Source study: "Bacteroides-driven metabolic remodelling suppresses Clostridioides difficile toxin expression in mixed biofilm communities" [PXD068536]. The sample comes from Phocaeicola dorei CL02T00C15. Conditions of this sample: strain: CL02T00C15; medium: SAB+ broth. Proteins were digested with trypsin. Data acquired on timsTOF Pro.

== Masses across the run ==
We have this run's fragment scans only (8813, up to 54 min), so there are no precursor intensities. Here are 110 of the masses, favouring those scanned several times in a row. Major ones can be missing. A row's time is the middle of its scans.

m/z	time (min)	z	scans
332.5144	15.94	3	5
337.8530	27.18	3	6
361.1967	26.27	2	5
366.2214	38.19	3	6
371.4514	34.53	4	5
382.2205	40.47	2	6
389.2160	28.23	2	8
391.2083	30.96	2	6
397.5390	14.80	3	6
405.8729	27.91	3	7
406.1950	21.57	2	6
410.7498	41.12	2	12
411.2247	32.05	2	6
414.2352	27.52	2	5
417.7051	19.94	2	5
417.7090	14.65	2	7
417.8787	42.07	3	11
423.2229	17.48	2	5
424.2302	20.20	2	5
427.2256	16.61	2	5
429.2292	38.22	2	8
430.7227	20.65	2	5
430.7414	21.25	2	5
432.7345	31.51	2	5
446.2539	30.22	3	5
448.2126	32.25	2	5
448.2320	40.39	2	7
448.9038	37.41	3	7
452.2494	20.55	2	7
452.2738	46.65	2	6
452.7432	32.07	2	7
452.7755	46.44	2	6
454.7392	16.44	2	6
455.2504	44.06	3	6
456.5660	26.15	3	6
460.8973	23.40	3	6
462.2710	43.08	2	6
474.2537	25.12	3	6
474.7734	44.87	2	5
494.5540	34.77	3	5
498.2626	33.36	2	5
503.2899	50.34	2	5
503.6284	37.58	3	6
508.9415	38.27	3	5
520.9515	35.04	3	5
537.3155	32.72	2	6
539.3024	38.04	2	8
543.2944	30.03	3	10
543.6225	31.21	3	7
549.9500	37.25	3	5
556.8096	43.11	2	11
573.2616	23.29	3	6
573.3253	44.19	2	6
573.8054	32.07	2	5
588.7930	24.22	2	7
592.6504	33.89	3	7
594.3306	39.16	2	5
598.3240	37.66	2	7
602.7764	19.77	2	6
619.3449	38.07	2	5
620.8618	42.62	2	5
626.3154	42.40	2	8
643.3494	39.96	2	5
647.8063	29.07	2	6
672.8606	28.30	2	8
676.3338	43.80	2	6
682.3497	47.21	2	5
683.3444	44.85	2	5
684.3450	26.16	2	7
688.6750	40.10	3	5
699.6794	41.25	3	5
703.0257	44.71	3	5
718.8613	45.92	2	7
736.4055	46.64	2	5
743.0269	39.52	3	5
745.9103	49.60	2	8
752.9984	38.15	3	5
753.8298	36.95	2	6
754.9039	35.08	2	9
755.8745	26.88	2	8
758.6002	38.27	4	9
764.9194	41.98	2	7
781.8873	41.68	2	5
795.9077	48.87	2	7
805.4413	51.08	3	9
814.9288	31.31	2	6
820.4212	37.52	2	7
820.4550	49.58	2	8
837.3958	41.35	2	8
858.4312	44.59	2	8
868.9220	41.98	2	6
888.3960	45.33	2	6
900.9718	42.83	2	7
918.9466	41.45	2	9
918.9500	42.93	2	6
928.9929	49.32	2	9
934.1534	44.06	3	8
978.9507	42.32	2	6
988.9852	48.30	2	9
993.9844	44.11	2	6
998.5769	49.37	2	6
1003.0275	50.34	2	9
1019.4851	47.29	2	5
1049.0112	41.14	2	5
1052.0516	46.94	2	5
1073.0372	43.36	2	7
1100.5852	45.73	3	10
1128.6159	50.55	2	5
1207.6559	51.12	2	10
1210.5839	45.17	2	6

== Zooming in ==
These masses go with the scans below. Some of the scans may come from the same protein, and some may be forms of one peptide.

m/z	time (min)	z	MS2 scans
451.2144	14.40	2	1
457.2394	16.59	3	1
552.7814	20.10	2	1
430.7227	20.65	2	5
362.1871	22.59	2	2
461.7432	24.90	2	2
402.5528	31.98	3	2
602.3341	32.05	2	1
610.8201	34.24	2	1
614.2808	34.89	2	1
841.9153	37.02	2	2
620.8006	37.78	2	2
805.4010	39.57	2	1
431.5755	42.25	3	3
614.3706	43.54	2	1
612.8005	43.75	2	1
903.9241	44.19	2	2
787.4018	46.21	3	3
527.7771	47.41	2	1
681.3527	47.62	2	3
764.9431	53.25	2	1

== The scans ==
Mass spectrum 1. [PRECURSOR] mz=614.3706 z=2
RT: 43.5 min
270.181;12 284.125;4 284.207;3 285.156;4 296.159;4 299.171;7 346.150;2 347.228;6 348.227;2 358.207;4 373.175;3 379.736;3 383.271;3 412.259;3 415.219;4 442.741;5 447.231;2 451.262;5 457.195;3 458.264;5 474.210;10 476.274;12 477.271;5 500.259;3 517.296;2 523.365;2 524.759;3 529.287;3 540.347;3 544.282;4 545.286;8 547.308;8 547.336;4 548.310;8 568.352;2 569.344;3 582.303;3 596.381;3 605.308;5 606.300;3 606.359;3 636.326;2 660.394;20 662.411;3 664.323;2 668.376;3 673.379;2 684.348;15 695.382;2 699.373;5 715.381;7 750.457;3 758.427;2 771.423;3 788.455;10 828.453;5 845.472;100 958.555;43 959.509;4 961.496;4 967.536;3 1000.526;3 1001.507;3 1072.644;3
Peak identities:
y3	347.228
y4	476.274
y5	547.308
y6	660.394
y7	788.455
y8	845.472
y9	958.555
b3	270.181
b4	383.271
b6	568.352
y4-H2O	458.264
y7-NH3	771.423
y8-NH3	828.453
a6	540.347
internal IGQ	299.171
internal LAET	415.219
Proposed peptide: GVIIGQLAETVK (99%)
Protein: Large ribosomal subunit protein uL10 (rplJ, A0A076J1Z0)

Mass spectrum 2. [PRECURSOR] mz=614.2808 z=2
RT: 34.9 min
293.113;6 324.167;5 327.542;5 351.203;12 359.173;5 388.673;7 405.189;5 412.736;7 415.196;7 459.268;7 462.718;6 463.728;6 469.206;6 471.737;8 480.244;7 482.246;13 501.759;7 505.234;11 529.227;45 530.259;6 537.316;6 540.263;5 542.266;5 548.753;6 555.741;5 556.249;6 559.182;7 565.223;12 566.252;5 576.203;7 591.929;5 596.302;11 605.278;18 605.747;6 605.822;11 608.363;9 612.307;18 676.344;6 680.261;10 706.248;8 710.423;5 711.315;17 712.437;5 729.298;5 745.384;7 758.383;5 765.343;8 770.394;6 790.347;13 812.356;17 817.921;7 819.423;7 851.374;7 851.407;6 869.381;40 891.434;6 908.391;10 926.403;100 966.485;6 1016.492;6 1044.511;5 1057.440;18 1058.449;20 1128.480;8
Peak identities:
y3	351.203
y4	482.246
y6	711.315
y7	812.356
y8	869.381
y9	926.403
y10	1057.440
y10++	529.227
y11	1128.480
b4	359.173
y8-H2O	851.374
y9-H2O	908.391
y11-H2O++	555.741
b8-NH3	729.298
p-H2O++	605.278
y10 iso1	1058.449
Proposed peptide: VAMGGTDNMFGK (99%)
Protein: OmpA family protein (DWW04_01775, A0A0K2HQ83)

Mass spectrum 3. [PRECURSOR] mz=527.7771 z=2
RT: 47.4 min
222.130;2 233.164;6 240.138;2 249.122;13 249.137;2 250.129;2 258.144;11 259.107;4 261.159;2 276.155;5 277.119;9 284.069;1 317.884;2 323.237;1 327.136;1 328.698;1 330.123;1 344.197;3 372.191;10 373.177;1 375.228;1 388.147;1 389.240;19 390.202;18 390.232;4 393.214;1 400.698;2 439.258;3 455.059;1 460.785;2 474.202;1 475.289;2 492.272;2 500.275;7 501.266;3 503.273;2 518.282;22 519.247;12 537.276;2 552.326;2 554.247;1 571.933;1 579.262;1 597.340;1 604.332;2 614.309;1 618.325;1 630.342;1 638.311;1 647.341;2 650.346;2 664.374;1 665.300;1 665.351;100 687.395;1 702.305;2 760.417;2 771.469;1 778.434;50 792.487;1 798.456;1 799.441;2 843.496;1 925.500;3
Peak identities:
y2	276.155
y3	389.240
y4	518.282
y5	665.351
y6	778.434
y7	925.500
b2	277.119
b3	390.202
b4	537.276
y2-H2O	258.144
y4-H2O	500.275
y5-H2O	647.341
y6-H2O	760.417
b2-H2O	259.107
b3-H2O	372.191
a2	249.122
internal FI-CO	233.164
internal FI	261.159
internal FEIE	519.247
Proposed peptide: EFIFEIEK (99%)
Protein: TonB-dependent receptor (DWW04_02465, A0A412ZKY8)

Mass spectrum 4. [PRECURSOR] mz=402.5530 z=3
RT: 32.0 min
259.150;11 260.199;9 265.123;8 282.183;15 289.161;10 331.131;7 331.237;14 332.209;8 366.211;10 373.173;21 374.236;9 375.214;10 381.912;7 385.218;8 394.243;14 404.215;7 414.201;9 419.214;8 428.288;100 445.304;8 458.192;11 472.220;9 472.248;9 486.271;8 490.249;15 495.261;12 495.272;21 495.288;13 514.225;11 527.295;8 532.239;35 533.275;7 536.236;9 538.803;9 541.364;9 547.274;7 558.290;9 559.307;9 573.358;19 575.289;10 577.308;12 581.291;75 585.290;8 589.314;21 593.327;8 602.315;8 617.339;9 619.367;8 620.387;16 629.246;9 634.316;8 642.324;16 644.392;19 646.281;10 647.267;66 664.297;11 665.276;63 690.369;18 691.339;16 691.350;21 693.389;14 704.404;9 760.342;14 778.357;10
Peak identities:
y2	260.199
y3	331.237
y4	428.288
y5	541.364
y9++	538.803
b5	665.276
b6	778.357
b4-H2O	532.239
b5-H2O	647.267
b6-H2O	760.342
a2	265.123
internal IPA	282.183
internal KED	373.173
internal YKED	536.236
Proposed peptide: EYKEDIPALK (98%)
Protein: Large ribosomal subunit protein uL10 (rplJ, A0A076J1Z0)

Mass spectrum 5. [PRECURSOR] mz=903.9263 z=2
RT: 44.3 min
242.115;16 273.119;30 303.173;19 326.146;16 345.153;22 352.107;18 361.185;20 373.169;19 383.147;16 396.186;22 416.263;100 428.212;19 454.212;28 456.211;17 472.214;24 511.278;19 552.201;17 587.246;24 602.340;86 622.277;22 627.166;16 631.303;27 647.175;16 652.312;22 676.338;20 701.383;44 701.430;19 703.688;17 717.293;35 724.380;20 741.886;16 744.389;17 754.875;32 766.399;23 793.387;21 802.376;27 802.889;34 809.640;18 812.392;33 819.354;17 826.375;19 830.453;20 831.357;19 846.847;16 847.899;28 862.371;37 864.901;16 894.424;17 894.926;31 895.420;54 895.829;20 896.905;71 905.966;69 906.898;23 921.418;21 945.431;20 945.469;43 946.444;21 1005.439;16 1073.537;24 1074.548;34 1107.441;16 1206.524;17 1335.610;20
Peak identities:
y2	303.173
y3	416.263
y4	602.340
y6	830.453
y7	945.469
y8	1073.537
y10	1335.610
b3	273.119
b5	472.214
b6	587.246
b8	862.371
y13-H2O++	802.376
b4-H2O	326.146
b5-H2O	454.212
b7-NH3	717.293
p-H2O++	894.926
p-NH3++	895.420
Proposed peptide: ANSAQDFQDEVWLQR (99%)
Protein: RagB/SusD family nutrient uptake outer membrane protein (F2Z07_07120, A0A6L3J5M7)

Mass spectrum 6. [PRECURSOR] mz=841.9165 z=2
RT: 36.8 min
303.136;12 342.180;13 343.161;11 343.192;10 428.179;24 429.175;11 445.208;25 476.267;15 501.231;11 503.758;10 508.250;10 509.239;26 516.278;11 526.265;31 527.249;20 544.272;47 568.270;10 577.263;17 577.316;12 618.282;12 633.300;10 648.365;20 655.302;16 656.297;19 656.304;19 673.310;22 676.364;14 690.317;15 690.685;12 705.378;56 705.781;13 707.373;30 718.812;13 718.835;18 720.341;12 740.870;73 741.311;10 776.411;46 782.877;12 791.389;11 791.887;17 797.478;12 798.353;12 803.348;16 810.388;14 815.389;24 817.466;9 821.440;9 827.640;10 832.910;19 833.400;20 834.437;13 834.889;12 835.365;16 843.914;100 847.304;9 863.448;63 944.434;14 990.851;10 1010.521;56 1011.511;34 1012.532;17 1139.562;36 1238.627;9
Peak identities:
y4	476.267
y5	577.316
y6	648.365
y7	705.378
y8	776.411
y9	863.448
y10	1010.521
y11	1139.562
y12	1238.627
y15++	740.870
y16++	791.389
b5	445.208
b6	544.272
b7	673.310
y16-NH3++	782.877
b5-NH3	428.179
b6-H2O	526.265
b6-NH3	527.249
b7-H2O	655.302
b7-NH3	656.297
b8-NH3	803.348
a6	516.278
p-H2O++	832.910
p-NH3++	833.400
internal AGNV	342.180
internal NVE	343.161
y16++ iso1	791.887
Proposed peptide: TTAGNVEFSAGATLTDK (99%)
Protein: Fimbrillin family protein (F2Y51_11580, A0A4Q5I0Q9)

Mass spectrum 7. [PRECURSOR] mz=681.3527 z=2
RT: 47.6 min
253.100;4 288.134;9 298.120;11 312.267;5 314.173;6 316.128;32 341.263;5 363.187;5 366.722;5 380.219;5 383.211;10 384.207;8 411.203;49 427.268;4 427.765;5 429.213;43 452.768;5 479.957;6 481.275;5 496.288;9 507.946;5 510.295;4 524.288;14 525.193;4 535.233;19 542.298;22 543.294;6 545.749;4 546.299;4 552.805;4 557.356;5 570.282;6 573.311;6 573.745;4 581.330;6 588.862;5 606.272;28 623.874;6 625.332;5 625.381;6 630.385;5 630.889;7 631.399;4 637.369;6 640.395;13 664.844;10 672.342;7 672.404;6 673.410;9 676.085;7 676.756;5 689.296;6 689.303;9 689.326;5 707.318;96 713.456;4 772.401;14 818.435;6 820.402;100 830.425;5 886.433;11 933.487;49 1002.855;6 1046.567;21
Peak identities: nothing assigned
Proposed peptide: none found

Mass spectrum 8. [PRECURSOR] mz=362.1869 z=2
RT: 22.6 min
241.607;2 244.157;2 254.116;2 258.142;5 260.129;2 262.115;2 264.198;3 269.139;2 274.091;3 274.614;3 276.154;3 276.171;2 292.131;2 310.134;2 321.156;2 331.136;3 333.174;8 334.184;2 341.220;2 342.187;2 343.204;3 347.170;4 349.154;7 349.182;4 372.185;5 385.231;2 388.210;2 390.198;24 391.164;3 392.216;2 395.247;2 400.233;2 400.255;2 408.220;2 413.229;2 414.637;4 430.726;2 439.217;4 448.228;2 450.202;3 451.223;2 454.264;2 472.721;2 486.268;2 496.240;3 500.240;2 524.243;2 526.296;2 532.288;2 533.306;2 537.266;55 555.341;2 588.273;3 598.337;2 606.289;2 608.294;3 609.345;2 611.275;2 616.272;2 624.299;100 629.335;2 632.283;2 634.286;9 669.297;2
Peak identities: nothing assigned
Proposed peptide: no reliable match

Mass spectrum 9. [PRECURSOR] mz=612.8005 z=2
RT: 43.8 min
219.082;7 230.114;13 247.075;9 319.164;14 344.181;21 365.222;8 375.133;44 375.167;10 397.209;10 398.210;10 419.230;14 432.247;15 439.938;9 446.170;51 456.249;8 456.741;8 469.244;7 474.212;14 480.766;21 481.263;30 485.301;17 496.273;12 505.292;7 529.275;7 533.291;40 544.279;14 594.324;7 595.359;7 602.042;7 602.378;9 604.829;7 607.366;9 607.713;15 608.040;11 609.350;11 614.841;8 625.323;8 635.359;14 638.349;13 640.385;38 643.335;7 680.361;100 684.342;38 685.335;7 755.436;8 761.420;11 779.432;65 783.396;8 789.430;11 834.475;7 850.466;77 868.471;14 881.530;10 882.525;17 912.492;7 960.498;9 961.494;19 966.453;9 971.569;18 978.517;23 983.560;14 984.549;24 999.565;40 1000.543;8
Peak identities:
y3	319.164
y4	432.247
y5	533.291
y6	680.361
y7	779.432
y8	850.466
y9	978.517
b2	247.075
b3	375.133
b4	446.170
y7-H2O	761.420
y9-NH3	961.494
y9-H2O++	480.766
a2	219.082
internal AVFT	419.230
Proposed peptide: DMQAVFTIDGK (99%)
Protein: Fimbrillin family protein (F2Y51_11580, A0A4Q5I0Q9)

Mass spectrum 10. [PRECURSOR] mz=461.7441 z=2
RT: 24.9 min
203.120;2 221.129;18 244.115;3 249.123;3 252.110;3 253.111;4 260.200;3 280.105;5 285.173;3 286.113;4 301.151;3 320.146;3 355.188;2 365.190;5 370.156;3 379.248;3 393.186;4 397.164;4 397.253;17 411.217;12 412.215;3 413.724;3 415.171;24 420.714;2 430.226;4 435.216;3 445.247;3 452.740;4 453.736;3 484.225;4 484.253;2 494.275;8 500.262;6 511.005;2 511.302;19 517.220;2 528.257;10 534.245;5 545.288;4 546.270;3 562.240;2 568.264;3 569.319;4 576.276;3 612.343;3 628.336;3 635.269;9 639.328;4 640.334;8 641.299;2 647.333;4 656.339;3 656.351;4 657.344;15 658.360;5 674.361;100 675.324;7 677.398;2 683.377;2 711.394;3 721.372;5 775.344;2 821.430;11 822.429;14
Peak identities:
y2	260.200
y3	397.253
y4	511.302
y5	674.361
y6	821.430
y6++	411.217
b2	249.123
y3-H2O	379.248
y4-NH3	494.275
y5-NH3	657.344
a2	221.129
p-H2O++	452.740
internal NH	252.110
internal NHL	365.190
internal YNH	415.171
internal YNHL	528.257
internal FYNH	562.240
Proposed peptide: TFYNHLK (95%)
Protein: RagB/SusD family nutrient uptake outer membrane protein (F2Z07_07120, A0A6L3J5M7)

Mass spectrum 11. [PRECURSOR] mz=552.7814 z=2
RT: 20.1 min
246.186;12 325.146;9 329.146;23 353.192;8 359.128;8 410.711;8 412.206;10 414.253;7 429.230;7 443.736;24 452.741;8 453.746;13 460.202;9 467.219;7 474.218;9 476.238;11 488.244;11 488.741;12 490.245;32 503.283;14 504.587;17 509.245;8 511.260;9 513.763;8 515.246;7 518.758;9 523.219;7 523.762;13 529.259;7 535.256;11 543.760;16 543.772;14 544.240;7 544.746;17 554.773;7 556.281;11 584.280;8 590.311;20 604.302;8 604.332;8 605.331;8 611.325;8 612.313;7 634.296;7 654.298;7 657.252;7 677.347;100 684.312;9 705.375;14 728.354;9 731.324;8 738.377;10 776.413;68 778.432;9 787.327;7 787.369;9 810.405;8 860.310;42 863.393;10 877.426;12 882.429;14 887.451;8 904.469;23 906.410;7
Peak identities:
y5	503.283
y6	590.311
y7	677.347
y8	776.413
y9	904.469
y9++	452.741
b3	329.146
b5	515.246
b7	731.324
y9-NH3	887.451
y9-H2O++	443.736
p-H2O++	543.772
Proposed peptide: AEQVSSEVAGK (99%)
Protein: YtxH domain-containing protein (CE91St7_44920, A0A076IWA2)

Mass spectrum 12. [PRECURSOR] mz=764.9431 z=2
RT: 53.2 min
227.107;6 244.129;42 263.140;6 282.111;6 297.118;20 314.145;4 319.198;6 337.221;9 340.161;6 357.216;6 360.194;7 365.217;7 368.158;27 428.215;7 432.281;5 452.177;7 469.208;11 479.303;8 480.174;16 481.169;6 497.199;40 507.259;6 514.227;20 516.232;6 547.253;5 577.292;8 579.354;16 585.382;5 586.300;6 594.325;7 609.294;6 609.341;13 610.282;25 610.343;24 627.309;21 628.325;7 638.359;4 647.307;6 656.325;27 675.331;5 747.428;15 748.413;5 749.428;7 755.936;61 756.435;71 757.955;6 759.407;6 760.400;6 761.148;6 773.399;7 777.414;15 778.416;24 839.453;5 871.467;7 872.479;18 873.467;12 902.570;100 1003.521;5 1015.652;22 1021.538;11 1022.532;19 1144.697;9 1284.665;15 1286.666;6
Peak identities:
y3	319.198
y4	432.281
y5	579.354
y8	902.570
y9	1015.652
y10	1144.697
b3	314.145
b5	514.227
b6	627.309
b3-NH3	297.118
b4-NH3	368.158
b5-NH3	497.199
b6-H2O	609.294
b6-NH3	610.282
p-H2O++	755.936
p-NH3++	756.435
internal NAEI	428.215
Proposed peptide: QANAEIPIIFLTAK (99%)
Protein: DNA-binding response regulator (CE91St7_00160, A0AA37KC78)

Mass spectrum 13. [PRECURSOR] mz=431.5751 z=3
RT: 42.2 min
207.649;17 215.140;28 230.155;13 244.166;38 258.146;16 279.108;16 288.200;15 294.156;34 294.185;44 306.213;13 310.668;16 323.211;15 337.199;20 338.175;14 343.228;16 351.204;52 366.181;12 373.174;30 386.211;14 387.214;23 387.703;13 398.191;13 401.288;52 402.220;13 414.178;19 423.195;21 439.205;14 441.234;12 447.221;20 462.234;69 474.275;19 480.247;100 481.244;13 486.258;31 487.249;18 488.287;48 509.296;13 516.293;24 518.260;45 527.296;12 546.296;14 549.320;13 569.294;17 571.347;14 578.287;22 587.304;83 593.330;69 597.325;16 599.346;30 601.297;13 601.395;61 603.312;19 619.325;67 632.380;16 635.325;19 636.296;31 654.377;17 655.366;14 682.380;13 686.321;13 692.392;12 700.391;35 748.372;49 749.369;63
Peak identities:
y2	294.185
y3	351.204
y4	480.247
y5	593.330
b2	215.140
b5	587.304
b5++	294.156
b6	700.391
y4-H2O	462.234
y7-H2O++	402.220
b5-H2O	569.294
b6-H2O	682.380
internal KED	373.174
internal LKED	486.258
Proposed peptide: TLKEDILEGFK (99%)
Protein: DNA-binding response regulator (CE91St7_00160, A0AA37KC78)

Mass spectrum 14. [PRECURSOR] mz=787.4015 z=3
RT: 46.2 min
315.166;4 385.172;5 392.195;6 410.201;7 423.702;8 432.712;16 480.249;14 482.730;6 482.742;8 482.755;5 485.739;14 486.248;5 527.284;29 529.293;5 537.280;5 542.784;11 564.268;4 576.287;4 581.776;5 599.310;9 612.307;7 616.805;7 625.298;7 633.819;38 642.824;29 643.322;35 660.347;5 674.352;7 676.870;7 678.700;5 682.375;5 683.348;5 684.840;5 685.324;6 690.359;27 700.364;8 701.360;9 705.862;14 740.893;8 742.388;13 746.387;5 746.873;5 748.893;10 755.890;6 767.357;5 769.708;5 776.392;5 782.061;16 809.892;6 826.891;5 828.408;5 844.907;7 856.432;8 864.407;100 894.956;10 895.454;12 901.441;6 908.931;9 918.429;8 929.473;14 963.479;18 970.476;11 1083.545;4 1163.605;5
Peak identities:
y7	767.357
y8	864.407
y8++	432.712
y9	963.479
y11	1163.605
y15++	809.892
b4	480.249
b5	643.322
b6	742.388
b7	856.432
b8	970.476
b8++	485.739
b9	1083.545
b10++	599.310
b11++	642.824
b13++	748.893
y3-H2O	315.166
y8-H2O++	423.702
b5-H2O	625.298
b11-H2O++	633.819
b12-H2O++	690.359
internal PGTE	385.172
Proposed peptide: HLQTYVNNLNSLVPGTEFEGK (99%)
Protein: Superoxide dismutase (F2Y61_13745, A0A5M5ZWD9)

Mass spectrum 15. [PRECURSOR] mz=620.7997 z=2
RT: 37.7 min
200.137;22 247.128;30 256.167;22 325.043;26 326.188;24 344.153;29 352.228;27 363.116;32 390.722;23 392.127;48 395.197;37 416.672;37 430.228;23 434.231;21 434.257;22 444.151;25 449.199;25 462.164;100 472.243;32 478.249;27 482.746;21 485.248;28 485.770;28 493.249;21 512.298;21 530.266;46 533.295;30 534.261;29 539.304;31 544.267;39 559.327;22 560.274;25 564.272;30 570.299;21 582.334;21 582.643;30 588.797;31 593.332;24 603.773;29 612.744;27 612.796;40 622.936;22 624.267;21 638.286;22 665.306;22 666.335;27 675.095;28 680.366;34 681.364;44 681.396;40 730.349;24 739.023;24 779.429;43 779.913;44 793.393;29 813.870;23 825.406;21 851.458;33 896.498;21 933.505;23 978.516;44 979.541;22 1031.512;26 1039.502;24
Relative to scan 9, the neutral mass is about 16.00 Da heavier. Recurring here: that scan's y5, y6, y7 and y9. Moved by the same mass: scan 9's b4 to 462.164.
Peak identities:
y5	533.295
y6	680.366
y7	779.429
y9	978.516
b4	462.164
b4-H2O	444.151
p-CH4SO++	588.797
Proposed peptide: DM[Oxidation]QAVFTIDGK (90%)
Protein: Fimbrillin family protein (F2Y51_11580, A0A4Q5I0Q9)

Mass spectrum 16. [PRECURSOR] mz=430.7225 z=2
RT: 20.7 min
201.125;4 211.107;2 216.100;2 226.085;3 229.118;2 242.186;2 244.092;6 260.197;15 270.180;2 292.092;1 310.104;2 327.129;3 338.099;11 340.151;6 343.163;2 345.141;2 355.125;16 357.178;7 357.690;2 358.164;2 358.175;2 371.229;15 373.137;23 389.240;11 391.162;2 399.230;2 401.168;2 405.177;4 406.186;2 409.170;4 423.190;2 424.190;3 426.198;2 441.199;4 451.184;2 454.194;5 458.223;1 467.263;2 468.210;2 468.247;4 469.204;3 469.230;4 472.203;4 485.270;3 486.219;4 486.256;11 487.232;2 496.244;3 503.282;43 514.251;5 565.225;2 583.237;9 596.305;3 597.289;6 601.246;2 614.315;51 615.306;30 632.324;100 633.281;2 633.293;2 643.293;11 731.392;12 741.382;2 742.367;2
Peak identities: nothing assigned
Proposed peptide: no reliable match

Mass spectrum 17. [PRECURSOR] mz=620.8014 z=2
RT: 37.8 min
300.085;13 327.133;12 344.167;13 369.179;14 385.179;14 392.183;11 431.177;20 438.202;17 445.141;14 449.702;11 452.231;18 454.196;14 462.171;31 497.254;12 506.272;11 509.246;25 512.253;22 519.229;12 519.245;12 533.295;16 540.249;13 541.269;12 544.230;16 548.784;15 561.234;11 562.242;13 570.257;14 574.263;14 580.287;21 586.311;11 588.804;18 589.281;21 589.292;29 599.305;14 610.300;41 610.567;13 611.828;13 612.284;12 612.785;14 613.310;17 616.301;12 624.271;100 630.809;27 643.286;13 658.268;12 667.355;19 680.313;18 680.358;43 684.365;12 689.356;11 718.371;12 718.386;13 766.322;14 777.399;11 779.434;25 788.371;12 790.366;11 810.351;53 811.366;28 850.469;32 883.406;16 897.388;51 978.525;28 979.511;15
Same precursor as scan 15 and at about the same time. The peaks in common include scan 15's b4, y5, y6, y7 and y9.
Peak identities:
y5	533.295
y6	680.358
y7	779.434
y8	850.469
y9	978.525
b4	462.171
b5	561.234
b3-CH4SO	327.133
b4-NH3	445.141
p-NH3++	612.284
p-NH3++ iso1	612.785
Proposed peptide: DM[Oxidation]QAVFTIDGK (99%)
Protein: Fimbrillin family protein (F2Y51_11580, A0A4Q5I0Q9)

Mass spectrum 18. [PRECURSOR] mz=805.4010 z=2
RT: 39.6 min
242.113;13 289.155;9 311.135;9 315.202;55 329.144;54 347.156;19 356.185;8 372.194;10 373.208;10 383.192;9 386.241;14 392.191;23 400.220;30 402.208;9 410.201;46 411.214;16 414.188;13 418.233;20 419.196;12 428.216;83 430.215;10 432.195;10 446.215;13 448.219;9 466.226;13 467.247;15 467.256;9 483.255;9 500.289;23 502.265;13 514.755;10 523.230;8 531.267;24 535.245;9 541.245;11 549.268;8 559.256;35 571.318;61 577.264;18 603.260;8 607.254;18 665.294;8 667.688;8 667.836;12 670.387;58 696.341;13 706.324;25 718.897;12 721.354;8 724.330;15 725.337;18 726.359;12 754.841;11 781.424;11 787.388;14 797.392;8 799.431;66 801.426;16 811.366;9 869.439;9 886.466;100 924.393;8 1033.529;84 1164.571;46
Peak identities:
y3	315.202
y4	386.241
y5	500.289
y6	571.318
y7	670.387
y8	799.431
y8++	400.220
y9	886.466
y10	1033.529
y11	1164.571
y14++	726.359
b4	347.156
b6	577.264
b7	724.330
b8	811.366
y5-NH3	483.255
y8-H2O	781.424
y9-NH3	869.439
b3-H2O	242.113
b4-H2O	329.144
b5-H2O	428.216
b6-H2O	559.256
b7-H2O	706.324
a6	549.268
a7	696.341
internal TSVM	419.196
Proposed peptide: GTTSVMFSEVANAPAK (99%)
Protein: Large ribosomal subunit protein uL10 (rplJ, A0A076J1Z0)

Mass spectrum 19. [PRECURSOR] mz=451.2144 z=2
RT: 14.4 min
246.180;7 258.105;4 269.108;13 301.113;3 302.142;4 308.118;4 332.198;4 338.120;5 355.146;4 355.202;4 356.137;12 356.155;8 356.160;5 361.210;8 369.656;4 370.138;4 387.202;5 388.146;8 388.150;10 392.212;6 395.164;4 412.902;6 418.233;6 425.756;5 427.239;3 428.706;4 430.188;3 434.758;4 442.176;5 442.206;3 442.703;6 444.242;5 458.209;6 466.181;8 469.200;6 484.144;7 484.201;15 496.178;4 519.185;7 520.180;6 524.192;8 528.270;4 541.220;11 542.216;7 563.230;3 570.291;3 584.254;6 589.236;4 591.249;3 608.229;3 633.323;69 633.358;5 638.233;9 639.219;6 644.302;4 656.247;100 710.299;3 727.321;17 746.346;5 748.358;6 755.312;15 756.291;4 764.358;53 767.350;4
Peak identities:
y2	246.180
y3	361.210
y4	418.233
y6	633.323
y7	764.358
b2	269.108
b3	356.137
b4	484.201
b5	541.220
b6	656.247
b7	755.312
y5-H2O	528.270
y7-H2O	746.346
b4-H2O	466.181
b5-NH3	524.192
b6-H2O	638.233
b6-NH3	639.219
a7	727.321
p-H2O++	442.206
p-NH3++	442.703
internal QGD	301.113
internal SQGD	388.146
Proposed peptide: HMSQGDVK (99%)
Protein: Uncharacterized protein (GKD17_05140, A0A854LJY6)

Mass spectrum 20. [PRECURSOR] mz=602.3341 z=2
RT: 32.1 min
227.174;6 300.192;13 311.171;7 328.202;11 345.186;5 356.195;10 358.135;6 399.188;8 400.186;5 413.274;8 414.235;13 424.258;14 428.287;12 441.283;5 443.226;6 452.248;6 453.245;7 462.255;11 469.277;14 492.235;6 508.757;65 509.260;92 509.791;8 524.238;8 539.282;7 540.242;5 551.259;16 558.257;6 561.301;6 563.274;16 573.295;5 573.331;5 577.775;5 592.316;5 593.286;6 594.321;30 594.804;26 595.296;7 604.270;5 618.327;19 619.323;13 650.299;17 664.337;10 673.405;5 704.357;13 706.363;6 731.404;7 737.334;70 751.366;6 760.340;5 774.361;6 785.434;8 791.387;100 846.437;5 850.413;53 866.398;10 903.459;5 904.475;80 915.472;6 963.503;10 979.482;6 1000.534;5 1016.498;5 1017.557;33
Peak identities:
y4	462.255
y6	704.357
y7	791.387
y8	904.475
y9	1017.557
b3	300.192
b4	413.274
y5-NH3	573.295
y7-NH3	774.361
y9-NH3	1000.534
internal NQD	358.135
internal LSNQ	443.226
Proposed peptide: SVILSNQDSLK (99%)
Protein: Clostripain-related cysteine peptidase (RVH45_04205, A0AAE4LSF3)
Apparently also in the isolation window: GANLLSSAEDTK (2+, m/z 603.30): b4 356.195, b5 469.277, y6 650.299, y7 737.334, y8 850.413, y9 963.503

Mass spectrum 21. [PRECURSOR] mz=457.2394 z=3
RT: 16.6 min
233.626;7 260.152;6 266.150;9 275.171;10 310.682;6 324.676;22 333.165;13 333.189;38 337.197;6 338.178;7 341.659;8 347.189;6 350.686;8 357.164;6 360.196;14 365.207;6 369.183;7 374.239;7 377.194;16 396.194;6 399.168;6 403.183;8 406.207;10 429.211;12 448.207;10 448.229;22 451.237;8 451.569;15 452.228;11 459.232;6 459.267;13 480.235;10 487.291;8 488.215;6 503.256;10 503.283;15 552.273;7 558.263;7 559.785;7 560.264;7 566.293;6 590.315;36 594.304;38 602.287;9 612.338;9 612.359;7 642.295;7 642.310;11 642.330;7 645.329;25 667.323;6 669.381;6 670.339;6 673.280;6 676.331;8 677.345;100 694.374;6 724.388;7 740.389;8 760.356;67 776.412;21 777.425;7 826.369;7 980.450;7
Compared with scan 11, this peptide measures about 265.15 Da heavier. The peaks in common include that scan's y5, y6, y7 and y8. Shifted by that mass: scan 11's b3 to 594.304 (b5 here).
Peak identities:
y3	275.171
y4	374.239
y5	503.283
y6	590.315
y7	677.345
y8	776.412
b3	337.197
b4++	233.626
b5	594.304
b6++	347.189
b4-H2O	448.229
b6-NH3	676.331
b6-H2O++	338.178
p-H2O+++	451.237
p-NH3+++	451.569
internal VSSE	403.183
Proposed peptide: HKAEQVSSEVAGK (99%)
Protein: YtxH domain-containing protein (CE91St7_44920, A0A076IWA2)

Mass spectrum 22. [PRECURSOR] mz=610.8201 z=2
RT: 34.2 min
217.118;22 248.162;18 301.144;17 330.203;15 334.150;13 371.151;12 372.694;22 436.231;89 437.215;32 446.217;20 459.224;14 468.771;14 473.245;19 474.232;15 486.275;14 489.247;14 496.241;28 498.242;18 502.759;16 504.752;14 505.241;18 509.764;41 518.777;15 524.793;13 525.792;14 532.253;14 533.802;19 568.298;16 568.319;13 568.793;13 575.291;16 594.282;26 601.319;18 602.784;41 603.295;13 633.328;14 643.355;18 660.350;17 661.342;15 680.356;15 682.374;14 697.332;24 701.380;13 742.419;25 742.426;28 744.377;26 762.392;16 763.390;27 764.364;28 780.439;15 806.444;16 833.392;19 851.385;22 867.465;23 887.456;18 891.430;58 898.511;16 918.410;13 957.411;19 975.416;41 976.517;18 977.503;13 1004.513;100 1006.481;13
Peak identities: nothing assigned
Proposed peptide: unidentified

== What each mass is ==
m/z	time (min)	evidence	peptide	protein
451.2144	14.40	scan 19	HMSQGDVK	Uncharacterized protein (A0A854LJY6)
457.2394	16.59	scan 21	HKAEQVSSEVAGK	YtxH domain-containing protein (A0A076IWA2)
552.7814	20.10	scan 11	AEQVSSEVAGK	YtxH domain-containing protein (A0A076IWA2)
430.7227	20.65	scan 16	unassigned	-
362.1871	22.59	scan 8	unassigned	-
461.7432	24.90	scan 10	TFYNHLK	RagB/SusD family nutrient uptake outer membrane protein (A0A6L3J5M7)
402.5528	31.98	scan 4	EYKEDIPALK	rplJ
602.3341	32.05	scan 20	SVILSNQDSLK	Clostripain-related cysteine peptidase (A0AAE4LSF3)
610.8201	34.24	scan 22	unassigned	-
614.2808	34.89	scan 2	VAMGGTDNMFGK	OmpA family protein (A0A0K2HQ83)
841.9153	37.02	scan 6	TTAGNVEFSAGATLTDK	Fimbrillin family protein (A0A4Q5I0Q9)
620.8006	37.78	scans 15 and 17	DM[Oxidation]QAVFTIDGK	Fimbrillin family protein (A0A4Q5I0Q9)
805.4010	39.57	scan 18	GTTSVMFSEVANAPAK	rplJ
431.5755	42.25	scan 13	TLKEDILEGFK	DNA-binding response regulator (A0AA37KC78)
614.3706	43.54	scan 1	GVIIGQLAETVK	rplJ
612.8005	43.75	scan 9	DMQAVFTIDGK	Fimbrillin family protein (A0A4Q5I0Q9)
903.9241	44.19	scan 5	ANSAQDFQDEVWLQR	RagB/SusD family nutrient uptake outer membrane protein (A0A6L3J5M7)
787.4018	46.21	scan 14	HLQTYVNNLNSLVPGTEFEGK	Superoxide dismutase (A0A5M5ZWD9)
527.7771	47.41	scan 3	EFIFEIEK	TonB-dependent receptor (A0A412ZKY8)
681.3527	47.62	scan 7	unassigned	-
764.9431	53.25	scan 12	QANAEIPIIFLTAK	DNA-binding response regulator (A0AA37KC78)

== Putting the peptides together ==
- Scans 1, 4 and 18: 3 peptides of Large ribosomal subunit protein uL10 (rplJ, A0A076J1Z0). These scans cover residues 7-18, 79-94 and 98-107 of its 172 residues.
- Scans 5 and 10: 2 peptides of RagB/SusD family nutrient uptake outer membrane protein (F2Z07_07120, A0A6L3J5M7). These scans cover residues 123-129 and 442-456 of its 528 residues.
- Scans 6, 9, 15 and 17: 2 peptides of Fimbrillin family protein (F2Y51_11580, A0A4Q5I0Q9). These scans cover residues 202-218 and 236-246 of its 304 residues.
- Scans 11 and 21: 2 peptides of YtxH domain-containing protein (CE91St7_44920, A0A076IWA2). These scans cover residues 56-68 of its 86 residues.
- Scans 12 and 13: 2 peptides of DNA-binding response regulator (CE91St7_00160, A0AA37KC78). These scans cover residues 75-99 of its 235 residues.